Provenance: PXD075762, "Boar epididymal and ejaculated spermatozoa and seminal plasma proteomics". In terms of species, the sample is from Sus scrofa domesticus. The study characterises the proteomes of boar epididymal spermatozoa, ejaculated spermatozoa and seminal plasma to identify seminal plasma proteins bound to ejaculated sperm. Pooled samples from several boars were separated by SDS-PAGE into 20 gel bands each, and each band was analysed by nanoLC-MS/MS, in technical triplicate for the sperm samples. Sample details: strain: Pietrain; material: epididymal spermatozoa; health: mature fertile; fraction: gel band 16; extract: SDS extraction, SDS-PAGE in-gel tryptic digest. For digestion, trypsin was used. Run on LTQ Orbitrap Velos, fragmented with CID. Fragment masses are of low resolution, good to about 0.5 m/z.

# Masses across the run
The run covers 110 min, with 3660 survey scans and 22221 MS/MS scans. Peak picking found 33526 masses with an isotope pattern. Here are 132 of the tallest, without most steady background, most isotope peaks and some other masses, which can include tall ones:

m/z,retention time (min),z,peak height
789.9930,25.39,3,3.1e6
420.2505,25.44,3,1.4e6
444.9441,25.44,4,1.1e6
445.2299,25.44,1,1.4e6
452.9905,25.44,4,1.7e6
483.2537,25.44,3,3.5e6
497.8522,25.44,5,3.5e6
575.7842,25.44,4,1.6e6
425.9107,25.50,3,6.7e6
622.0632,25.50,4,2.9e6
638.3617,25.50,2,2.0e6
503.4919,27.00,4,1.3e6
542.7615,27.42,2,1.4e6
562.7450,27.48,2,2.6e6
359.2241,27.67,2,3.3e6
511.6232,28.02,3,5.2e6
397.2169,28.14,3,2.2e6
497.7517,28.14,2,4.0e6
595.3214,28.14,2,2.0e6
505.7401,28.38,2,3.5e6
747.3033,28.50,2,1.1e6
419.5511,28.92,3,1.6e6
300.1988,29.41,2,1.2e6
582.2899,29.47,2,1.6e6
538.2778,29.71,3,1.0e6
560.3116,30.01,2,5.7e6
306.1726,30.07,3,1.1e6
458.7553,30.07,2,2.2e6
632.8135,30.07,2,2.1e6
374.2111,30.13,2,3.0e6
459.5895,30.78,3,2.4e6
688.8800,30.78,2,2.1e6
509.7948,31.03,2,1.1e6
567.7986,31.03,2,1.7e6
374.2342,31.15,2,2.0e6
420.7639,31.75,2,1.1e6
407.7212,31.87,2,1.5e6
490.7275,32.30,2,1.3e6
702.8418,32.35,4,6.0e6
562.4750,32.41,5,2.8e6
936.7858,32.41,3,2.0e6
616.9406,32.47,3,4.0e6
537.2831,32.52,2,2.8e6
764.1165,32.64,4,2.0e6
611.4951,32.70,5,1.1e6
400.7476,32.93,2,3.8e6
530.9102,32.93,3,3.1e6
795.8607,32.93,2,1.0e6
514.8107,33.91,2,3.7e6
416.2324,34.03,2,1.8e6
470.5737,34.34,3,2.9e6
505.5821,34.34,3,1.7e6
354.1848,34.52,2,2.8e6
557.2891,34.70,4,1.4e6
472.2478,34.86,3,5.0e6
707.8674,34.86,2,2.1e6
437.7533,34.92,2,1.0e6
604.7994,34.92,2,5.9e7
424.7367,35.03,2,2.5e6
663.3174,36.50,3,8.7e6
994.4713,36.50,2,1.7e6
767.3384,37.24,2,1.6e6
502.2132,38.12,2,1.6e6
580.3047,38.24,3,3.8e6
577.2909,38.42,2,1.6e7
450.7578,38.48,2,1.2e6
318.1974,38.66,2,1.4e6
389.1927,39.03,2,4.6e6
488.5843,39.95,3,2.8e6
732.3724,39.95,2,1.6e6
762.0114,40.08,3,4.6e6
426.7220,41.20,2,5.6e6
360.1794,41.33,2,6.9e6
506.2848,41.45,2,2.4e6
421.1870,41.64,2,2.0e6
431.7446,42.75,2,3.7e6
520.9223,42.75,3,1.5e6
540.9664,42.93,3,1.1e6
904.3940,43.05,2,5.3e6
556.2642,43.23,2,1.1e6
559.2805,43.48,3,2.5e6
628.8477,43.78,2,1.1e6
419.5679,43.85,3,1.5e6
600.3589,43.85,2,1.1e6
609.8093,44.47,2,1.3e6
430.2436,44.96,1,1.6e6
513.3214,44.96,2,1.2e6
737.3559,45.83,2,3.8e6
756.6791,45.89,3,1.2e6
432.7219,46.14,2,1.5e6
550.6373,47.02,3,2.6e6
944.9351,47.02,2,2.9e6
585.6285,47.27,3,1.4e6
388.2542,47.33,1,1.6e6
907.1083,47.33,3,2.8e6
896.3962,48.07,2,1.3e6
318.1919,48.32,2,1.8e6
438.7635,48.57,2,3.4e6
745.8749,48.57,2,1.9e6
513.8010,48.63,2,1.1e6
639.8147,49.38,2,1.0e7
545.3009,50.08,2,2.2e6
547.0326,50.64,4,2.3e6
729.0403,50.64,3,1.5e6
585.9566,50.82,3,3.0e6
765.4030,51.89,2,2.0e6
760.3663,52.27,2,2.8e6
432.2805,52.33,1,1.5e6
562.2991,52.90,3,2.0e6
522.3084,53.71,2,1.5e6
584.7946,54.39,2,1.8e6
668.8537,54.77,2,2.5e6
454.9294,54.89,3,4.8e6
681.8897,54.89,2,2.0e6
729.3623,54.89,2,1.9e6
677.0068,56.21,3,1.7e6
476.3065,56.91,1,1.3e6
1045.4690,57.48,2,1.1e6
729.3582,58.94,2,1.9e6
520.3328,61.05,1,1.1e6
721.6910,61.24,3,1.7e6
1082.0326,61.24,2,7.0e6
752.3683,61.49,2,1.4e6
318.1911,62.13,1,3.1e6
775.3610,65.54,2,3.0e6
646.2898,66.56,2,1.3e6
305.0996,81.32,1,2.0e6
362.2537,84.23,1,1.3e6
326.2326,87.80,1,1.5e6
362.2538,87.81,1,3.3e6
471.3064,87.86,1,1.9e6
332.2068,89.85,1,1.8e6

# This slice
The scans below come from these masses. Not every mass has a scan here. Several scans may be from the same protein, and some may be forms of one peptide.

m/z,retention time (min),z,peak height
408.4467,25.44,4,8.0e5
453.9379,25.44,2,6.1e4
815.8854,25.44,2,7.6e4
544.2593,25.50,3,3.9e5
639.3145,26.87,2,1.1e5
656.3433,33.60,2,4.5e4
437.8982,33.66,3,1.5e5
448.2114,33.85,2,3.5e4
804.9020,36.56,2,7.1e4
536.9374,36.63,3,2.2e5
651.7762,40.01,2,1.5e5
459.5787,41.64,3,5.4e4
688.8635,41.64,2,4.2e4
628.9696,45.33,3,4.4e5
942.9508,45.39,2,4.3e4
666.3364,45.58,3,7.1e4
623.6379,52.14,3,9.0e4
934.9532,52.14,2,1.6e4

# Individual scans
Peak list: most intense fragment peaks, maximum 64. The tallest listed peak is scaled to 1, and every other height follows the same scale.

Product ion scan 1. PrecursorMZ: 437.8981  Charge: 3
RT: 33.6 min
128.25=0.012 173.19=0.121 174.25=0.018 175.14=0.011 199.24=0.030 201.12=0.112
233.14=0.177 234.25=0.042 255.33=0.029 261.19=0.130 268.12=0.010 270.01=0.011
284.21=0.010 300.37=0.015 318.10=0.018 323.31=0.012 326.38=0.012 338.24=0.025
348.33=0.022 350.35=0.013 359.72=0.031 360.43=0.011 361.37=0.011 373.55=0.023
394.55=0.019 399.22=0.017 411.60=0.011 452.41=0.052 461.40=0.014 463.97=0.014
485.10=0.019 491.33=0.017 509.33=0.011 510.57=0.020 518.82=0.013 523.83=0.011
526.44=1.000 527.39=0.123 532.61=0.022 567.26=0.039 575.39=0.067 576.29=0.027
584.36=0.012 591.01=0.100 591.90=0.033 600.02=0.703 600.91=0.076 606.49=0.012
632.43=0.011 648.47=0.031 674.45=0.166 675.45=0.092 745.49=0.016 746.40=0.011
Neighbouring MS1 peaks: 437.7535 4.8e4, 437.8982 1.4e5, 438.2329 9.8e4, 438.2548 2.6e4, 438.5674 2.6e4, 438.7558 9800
Top candidate: IFSRAGLDNYR (almost certain, 99%)
Protein: Lysozyme-like protein 1 (LOC100517051, A0A8D0UA14)
Interpreted peaks:
- a2, 233.14
- b2, 261.19
- y2, 338.24
- b3, 348.33
- b7^2+, 373.55
- y3, 452.41
- y9^2+, 526.44
- y4, 567.26
- b5, 575.39
- b5 iso1, 576.29
- y10-H2O^2+, 591.01
- y10^2+, 600.02

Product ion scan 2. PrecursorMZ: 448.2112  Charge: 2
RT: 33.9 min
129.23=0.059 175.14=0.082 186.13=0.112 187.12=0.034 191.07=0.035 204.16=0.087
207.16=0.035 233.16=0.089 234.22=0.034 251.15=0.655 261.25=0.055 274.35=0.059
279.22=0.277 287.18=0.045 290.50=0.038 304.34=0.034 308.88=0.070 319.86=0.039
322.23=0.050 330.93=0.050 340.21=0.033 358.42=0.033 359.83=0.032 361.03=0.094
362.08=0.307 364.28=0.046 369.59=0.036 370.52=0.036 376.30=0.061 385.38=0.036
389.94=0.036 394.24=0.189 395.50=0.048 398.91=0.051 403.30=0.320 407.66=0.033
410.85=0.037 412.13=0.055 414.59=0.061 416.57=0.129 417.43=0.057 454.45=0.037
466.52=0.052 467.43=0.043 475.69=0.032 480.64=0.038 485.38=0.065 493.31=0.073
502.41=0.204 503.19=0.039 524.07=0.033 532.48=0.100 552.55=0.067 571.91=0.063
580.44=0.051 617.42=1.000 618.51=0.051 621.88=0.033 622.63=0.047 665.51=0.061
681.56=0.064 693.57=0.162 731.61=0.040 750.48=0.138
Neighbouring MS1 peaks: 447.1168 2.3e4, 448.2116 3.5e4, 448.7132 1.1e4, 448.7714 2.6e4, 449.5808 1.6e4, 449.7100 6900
Top candidate: DYDVEVR (almost certain, 99%)
Protein: Bis(5'-nucleosyl)-tetraphosphatase [asymmetrical] (NUDT2, P50584)
Interpreted peaks:
- y1, 175.14
- a2, 251.15
- b2-H2O, 261.25
- y2, 274.35
- b2, 279.22
- b3-H2O, 376.30
- b3, 394.24
- y3, 403.30
- y4-NH3, 485.38
- b4, 493.31
- y4, 502.41
- y5, 617.42
- y5 iso1, 618.51

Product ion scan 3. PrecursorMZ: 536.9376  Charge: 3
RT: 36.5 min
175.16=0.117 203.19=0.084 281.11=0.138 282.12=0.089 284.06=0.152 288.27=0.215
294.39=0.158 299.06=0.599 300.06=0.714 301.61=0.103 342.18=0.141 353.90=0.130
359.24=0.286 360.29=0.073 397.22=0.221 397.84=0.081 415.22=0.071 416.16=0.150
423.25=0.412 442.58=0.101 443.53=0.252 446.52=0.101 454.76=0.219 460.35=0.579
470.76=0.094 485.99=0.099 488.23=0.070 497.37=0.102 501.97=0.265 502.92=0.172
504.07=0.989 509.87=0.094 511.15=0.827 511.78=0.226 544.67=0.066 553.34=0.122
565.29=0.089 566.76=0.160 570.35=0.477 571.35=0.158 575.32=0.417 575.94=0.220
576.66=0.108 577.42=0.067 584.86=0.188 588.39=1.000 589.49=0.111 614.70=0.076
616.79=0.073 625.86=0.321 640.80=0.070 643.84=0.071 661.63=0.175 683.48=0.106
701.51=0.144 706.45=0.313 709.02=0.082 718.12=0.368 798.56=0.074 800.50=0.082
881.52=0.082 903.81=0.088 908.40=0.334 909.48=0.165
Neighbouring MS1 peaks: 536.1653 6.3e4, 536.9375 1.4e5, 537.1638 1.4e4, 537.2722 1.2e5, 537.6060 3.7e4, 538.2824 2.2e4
Top candidate: GHVEPGESDLQTALR (almost certain, 99%)
Protein: Bis(5'-nucleosyl)-tetraphosphatase [asymmetrical] (NUDT2, P50584)
Interpreted peaks:
- y1, 175.16
- y2, 288.27
- b7^2+, 353.90
- y3, 359.24
- y3 iso1, 360.29
- b8^2+, 397.22
- b4, 423.25
- b9^2+, 454.76
- y4, 460.35
- b10^2+, 511.15
- y5-H2O, 570.35
- b11^2+, 575.32
- y5, 588.39
- y5 iso1, 589.49
- b12-H2O^2+, 616.79
- b12^2+, 625.86
- b13^2+, 661.63
- y6-H2O, 683.48
- y6, 701.51
- b7, 706.45
- b14-H2O^2+, 709.02
- b14^2+, 718.12
- y7-H2O, 798.56
- b9, 908.40
- b9 iso1, 909.48

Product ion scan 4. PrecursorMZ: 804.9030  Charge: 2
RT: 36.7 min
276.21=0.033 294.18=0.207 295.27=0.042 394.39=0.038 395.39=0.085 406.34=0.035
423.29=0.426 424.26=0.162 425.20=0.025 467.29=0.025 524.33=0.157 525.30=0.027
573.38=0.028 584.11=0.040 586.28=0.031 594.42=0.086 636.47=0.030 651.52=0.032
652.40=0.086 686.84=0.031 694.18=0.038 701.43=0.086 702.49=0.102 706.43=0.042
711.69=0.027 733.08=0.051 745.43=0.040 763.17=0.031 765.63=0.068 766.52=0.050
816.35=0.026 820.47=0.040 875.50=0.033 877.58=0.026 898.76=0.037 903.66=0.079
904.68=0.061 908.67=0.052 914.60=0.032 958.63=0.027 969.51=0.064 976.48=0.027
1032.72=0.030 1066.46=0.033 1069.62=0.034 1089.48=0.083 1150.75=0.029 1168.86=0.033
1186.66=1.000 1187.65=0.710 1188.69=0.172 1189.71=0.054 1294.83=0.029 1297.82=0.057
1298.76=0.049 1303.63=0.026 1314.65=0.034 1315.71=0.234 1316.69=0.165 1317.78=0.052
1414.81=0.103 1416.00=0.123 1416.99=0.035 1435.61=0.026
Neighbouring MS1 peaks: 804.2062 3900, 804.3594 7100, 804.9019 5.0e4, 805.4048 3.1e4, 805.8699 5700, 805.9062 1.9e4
Same neutral mass as scan 3, in a different charge state and at about the same time. The peaks in common include that scan's b4, b7 and y6.
Top candidate: GHVEPGESDLQTALR (almost certain, 99%)
Protein: Bis(5'-nucleosyl)-tetraphosphatase [asymmetrical] (NUDT2, P50584)
Interpreted peaks:
- b3-H2O, 276.21
- b3, 294.18
- a4, 395.39
- b4, 423.29
- b4 iso1, 424.26
- b13-H2O^2+, 652.40
- y6, 701.43
- b7, 706.43
- y8, 903.66
- y9, 1032.72
- y10, 1089.48
- y11, 1186.66
- y11 iso1, 1187.65
- b13-H2O, 1303.63
- y12, 1315.71
- y12 iso1, 1316.69
- y13, 1414.81

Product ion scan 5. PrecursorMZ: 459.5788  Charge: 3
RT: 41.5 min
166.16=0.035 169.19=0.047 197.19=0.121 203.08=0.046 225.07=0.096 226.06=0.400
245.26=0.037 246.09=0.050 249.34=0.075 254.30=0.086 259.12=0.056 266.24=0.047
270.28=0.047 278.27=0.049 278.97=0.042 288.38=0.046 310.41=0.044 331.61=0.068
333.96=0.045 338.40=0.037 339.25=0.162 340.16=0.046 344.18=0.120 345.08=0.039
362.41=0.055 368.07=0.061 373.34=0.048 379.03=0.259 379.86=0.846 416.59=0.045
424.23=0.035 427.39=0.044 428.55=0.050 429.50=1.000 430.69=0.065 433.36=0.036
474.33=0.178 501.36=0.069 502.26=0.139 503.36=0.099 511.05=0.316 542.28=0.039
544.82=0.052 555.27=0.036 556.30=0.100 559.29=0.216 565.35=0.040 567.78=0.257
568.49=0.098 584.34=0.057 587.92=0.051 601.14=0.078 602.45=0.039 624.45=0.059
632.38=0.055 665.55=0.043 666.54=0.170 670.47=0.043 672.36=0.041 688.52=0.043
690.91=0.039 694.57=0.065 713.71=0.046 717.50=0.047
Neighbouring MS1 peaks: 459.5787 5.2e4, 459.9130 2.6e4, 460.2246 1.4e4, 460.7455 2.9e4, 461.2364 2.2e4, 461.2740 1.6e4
Top candidate: ELNYVAWEKPK (almost certain, 99%)
Protein: Bis(5'-nucleosyl)-tetraphosphatase [asymmetrical] (NUDT2, P50584)
Interpreted peaks:
- b2-H2O, 225.07
- y2-H2O, 226.06
- b3-H2O, 339.25
- y5^2+, 344.18
- y9^3+, 379.03
- y6^2+, 379.86
- y7^2+, 429.50
- y4, 501.36
- y8^2+, 511.05
- y9^2+ or b9^2+, 567.78

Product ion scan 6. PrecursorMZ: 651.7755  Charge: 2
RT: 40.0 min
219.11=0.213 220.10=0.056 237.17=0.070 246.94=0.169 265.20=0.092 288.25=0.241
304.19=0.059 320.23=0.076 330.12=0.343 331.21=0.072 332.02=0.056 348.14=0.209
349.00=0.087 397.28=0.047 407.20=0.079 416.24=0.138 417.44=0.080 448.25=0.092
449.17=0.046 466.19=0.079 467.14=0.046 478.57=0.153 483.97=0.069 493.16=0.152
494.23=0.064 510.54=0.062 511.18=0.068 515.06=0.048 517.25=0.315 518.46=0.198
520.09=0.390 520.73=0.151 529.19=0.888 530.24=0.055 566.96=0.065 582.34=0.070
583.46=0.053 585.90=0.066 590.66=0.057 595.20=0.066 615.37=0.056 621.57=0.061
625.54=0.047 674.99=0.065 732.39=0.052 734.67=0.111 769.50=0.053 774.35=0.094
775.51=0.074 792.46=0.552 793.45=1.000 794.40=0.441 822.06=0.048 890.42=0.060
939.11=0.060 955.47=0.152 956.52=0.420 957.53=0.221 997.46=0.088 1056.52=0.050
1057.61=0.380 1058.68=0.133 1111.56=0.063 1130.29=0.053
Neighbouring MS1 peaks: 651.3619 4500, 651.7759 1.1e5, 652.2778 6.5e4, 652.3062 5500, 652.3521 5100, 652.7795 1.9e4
Top candidate: DMTYC[Carbamidomethyl]DTQLR (almost certain, 99%)
Protein: Cytosolic 5'-nucleotidase 1B (LOC100516797, A0A4X1U7R5)
Interpreted peaks:
- a2, 219.11
- b2, 246.94
- y2, 288.25
- a3, 320.23
- b3-H2O, 330.12
- b3, 348.14
- y3, 416.24
- y7^2+, 478.57
- b4-H2O, 493.16
- b4-H2O iso1, 494.23
- b4, 511.18
- y4, 517.25
- y8^2+, 529.19
- y5-NH3, 615.37
- y6-H2O, 774.35
- y6, 792.46
- y7, 955.47
- b8-H2O, 997.46
- y8, 1056.52
- b9-NH3, 1111.56

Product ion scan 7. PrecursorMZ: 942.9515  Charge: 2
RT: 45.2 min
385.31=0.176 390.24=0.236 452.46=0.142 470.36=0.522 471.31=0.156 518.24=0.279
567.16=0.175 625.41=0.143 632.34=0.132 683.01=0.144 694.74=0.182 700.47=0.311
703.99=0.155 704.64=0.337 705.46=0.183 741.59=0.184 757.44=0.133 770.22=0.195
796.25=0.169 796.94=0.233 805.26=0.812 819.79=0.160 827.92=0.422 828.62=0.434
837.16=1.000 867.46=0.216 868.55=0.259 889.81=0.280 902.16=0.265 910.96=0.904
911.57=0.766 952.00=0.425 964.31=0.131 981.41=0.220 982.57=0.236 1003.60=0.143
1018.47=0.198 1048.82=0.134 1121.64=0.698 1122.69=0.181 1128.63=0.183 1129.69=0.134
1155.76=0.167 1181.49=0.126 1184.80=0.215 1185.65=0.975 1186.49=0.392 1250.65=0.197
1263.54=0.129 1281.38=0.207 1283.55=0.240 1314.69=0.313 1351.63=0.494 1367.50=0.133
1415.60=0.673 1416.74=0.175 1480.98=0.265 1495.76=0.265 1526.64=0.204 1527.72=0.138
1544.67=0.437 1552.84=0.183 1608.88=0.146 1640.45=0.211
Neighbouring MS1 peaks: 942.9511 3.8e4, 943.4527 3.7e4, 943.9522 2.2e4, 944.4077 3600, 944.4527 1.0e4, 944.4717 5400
Top candidate: IVKETEGM[Oxidation]NYWQGWK (almost certain, 99%)
Protein: Lysozyme-like protein 1 (LOC100517051, A0A8D0UA14)
Interpreted peaks:
- y3, 390.24
- b4-H2O, 452.46
- b4, 470.36
- b4 iso1, 471.31
- y4, 518.24
- b6, 700.47
- y5, 704.64
- y5 iso1, 705.46
- b7, 757.44
- y13^2+, 837.16
- y6, 867.46
- y7, 981.41
- b9, 1018.47
- y8, 1128.63
- y8 iso1, 1129.69
- b10, 1181.49
- y9, 1185.65
- y9 iso1, 1186.49
- y10, 1314.69
- b11, 1367.50
- y11, 1415.60
- y11 iso1, 1416.74
- b12, 1495.76
- y12-H2O, 1526.64
- y12-H2O iso1, 1527.72
- y12, 1544.67
- b13, 1552.84

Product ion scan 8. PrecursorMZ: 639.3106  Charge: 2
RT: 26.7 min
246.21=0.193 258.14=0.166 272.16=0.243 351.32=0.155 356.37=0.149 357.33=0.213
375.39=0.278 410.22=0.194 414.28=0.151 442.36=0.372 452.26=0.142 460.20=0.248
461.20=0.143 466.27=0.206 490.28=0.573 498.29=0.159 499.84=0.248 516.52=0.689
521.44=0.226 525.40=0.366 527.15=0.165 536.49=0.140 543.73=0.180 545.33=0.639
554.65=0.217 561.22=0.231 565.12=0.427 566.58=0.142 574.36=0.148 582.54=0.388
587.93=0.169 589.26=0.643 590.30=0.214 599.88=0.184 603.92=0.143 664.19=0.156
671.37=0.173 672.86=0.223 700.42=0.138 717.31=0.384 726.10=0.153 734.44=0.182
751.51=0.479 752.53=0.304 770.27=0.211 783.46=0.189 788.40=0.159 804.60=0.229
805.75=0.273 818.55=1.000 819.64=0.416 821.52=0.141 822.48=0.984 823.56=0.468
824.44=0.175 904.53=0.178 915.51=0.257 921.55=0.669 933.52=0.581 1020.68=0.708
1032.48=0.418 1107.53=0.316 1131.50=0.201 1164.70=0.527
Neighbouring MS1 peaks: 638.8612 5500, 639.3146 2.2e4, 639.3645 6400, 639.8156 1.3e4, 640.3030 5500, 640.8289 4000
Top candidate: IGSSDTQVDEVK (highly likely, 90%)
Protein: Tripartite motif containing 42 (A0A8D1HJ31)
Interpreted peaks:
- y2, 246.21
- b3, 258.14
- y3-H2O, 357.33
- y3, 375.39
- b5-H2O, 442.36
- b5, 460.20
- y4, 490.28
- b6, 561.22
- y5, 589.26
- y5 iso1, 590.30
- b7-H2O, 671.37
- y6-NH3, 700.42
- y6, 717.31
- b8-H2O, 770.27
- b8, 788.40
- y7, 818.55
- y7 iso1, 819.64
- y8-H2O, 915.51
- y8, 933.52
- y9, 1020.68
- b10, 1032.48
- y10, 1107.53
- b11, 1131.50
- y11, 1164.70

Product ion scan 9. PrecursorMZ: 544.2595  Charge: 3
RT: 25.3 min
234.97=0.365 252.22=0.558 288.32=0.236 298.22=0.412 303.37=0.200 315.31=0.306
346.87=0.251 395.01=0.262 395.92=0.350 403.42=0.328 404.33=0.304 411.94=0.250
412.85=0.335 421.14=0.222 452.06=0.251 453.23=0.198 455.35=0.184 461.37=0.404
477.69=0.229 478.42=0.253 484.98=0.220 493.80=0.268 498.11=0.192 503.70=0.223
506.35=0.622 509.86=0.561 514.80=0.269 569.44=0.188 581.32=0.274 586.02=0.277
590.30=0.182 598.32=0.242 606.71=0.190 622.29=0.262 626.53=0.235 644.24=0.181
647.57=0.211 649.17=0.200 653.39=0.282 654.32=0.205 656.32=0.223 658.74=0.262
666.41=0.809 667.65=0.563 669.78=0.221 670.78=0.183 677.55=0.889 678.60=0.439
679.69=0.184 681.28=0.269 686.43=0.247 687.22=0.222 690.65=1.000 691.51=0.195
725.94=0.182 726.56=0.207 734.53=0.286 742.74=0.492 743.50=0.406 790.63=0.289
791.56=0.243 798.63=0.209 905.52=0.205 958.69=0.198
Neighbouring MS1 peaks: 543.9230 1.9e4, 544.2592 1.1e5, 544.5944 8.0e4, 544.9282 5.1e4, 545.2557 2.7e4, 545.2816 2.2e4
Top candidate: NHC[Carbamidomethyl]EGKDLSEWKK (almost certain, 99%)
Protein: Lysozyme-like protein 1 (LOC100517051, A0A8D0UA14)
Interpreted peaks:
- b2, 252.22
- y6^2+, 395.92
- y3, 461.37
- b5-NH3, 581.32
- b10^2+, 586.02
- y4, 590.30
- b5, 598.32
- y5, 677.55
- y5 iso1, 678.60
- y11^2+, 690.65
- b6, 726.56
- b12^2+, 742.74
- y6, 790.63
- y7, 905.52

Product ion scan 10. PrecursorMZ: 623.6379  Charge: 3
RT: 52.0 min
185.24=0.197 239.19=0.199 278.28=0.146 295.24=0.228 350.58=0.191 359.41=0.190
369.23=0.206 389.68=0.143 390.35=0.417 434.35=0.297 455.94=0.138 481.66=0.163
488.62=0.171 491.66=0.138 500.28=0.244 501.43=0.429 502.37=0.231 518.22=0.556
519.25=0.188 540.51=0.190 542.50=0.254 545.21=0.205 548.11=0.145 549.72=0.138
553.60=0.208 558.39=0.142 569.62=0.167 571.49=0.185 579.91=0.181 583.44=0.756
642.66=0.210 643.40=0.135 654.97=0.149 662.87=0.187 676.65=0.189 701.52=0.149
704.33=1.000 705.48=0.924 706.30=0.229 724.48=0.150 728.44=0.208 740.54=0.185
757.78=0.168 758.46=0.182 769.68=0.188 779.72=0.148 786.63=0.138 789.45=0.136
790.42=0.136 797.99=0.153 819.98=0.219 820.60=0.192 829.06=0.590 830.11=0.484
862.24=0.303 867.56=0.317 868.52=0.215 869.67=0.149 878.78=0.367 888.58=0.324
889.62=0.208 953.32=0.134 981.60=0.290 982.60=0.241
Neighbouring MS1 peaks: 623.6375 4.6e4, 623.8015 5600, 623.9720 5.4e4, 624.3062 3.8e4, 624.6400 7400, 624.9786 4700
Compared with scan 7, this peptide measures about 16.00 Da lighter. Recurring here: scan 7's y3, y4, y5, y6 and y7. Shifted by that mass, divided by the ion's charge: that scan's y13^2+ to 829.06.
Top candidate: IVKETEGMNYWQGWK (almost certain, 99%)
Protein: Lysozyme-like protein 1 (LOC100517051, A0A8D0UA14)
Interpreted peaks:
- a2, 185.24
- y3, 390.35
- y6^2+, 434.35
- y7^2+, 491.66
- y4, 518.22
- y4 iso1, 519.25
- b5, 571.49
- b10^2+, 583.44
- b11^2+, 676.65
- y5, 704.33
- b12^2+ or b7-NH3, 740.54
- y13^2+, 829.06
- b14^2+, 862.24
- y6, 867.56
- y6 iso1, 868.52
- y14^2+, 878.78
- b8, 888.58
- b8 iso1, 889.62
- y7, 981.60

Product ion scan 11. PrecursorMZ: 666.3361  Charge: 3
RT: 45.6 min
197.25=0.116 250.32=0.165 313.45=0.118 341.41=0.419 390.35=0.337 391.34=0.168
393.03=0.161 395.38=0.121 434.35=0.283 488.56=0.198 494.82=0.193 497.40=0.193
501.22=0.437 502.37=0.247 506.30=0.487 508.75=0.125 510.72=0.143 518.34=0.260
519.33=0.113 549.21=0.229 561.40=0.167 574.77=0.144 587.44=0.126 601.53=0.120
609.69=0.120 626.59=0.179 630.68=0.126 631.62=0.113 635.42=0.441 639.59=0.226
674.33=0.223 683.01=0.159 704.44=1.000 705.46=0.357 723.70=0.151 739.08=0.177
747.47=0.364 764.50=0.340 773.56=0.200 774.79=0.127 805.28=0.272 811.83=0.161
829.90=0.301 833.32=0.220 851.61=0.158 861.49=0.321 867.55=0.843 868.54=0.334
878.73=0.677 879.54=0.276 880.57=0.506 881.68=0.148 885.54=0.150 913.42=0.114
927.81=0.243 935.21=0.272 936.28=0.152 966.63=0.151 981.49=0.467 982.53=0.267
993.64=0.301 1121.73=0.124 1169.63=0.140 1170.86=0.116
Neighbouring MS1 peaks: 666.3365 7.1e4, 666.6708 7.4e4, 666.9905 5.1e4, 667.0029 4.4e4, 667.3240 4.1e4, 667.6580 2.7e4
Relative to scan 10, this peptide measures about 128.09 Da heavier. Shared peaks include scan 10's y3, y4, y5, y6, y7 and y14^2+.
Top candidate: KIVKETEGMNYWQGWK (almost certain, 99%)
Protein: Lysozyme-like protein 1 (LOC100517051, A0A8D0UA14)
Interpreted peaks:
- a3, 313.45
- b3, 341.41
- y3, 390.35
- y6^2+ or b8-H2O^2+, 434.35
- b9^2+, 508.75
- y4, 518.34
- y4 iso1, 519.33
- y5, 704.44
- y5 iso1, 705.46
- b14^2+, 833.32
- y6, 867.55
- y6 iso1, 868.54
- y14^2+, 878.73
- b8, 885.54
- y15^2+, 935.21
- y7, 981.49
- y7 iso1, 982.53
- y9, 1169.63

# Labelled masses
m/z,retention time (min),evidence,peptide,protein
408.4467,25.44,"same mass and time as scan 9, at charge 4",NHC[Carbamidomethyl]EGKDLSEWKK,Lysozyme-like protein 1 (A0A8D0UA14)
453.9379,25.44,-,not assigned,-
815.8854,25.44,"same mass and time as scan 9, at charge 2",NHC[Carbamidomethyl]EGKDLSEWKK,Lysozyme-like protein 1 (A0A8D0UA14)
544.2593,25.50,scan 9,NHC[Carbamidomethyl]EGKDLSEWKK,Lysozyme-like protein 1 (A0A8D0UA14)
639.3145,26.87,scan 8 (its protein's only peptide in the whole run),IGSSDTQVDEVK,Tripartite motif containing 42 (A0A8D1HJ31) (rests on one peptide)
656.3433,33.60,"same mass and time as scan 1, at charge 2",IFSRAGLDNYR,Lysozyme-like protein 1 (A0A8D0UA14)
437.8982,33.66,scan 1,IFSRAGLDNYR,Lysozyme-like protein 1 (A0A8D0UA14)
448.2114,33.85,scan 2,DYDVEVR,NUDT2
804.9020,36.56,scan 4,GHVEPGESDLQTALR,NUDT2
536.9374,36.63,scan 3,GHVEPGESDLQTALR,NUDT2
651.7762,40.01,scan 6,DMTYC[Carbamidomethyl]DTQLR,Cytosolic 5'-nucleotidase 1B (A0A4X1U7R5)
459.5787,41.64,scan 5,ELNYVAWEKPK,NUDT2
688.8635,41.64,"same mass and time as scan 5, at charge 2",ELNYVAWEKPK,NUDT2
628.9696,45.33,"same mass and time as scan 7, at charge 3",IVKETEGM[Oxidation]NYWQGWK,Lysozyme-like protein 1 (A0A8D0UA14)
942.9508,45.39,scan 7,IVKETEGM[Oxidation]NYWQGWK,Lysozyme-like protein 1 (A0A8D0UA14)
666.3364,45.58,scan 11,KIVKETEGMNYWQGWK,Lysozyme-like protein 1 (A0A8D0UA14)
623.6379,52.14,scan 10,IVKETEGMNYWQGWK,Lysozyme-like protein 1 (A0A8D0UA14)
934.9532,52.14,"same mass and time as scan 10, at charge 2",IVKETEGMNYWQGWK,Lysozyme-like protein 1 (A0A8D0UA14)

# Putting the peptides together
- Scans 1, 7, 9, 10 and 11: 4 peptides of Lysozyme-like protein 1 (LOC100517051, A0A8D0UA14). These scans cover residues 30-40 and 115-143 of its 148 residues.
- Scans 2, 3, 4 and 5: 3 peptides of Bis(5'-nucleosyl)-tetraphosphatase [asymmetrical] (NUDT2, P50584). These scans cover residues 43-57, 79-89 and 100-106 of its 147 residues.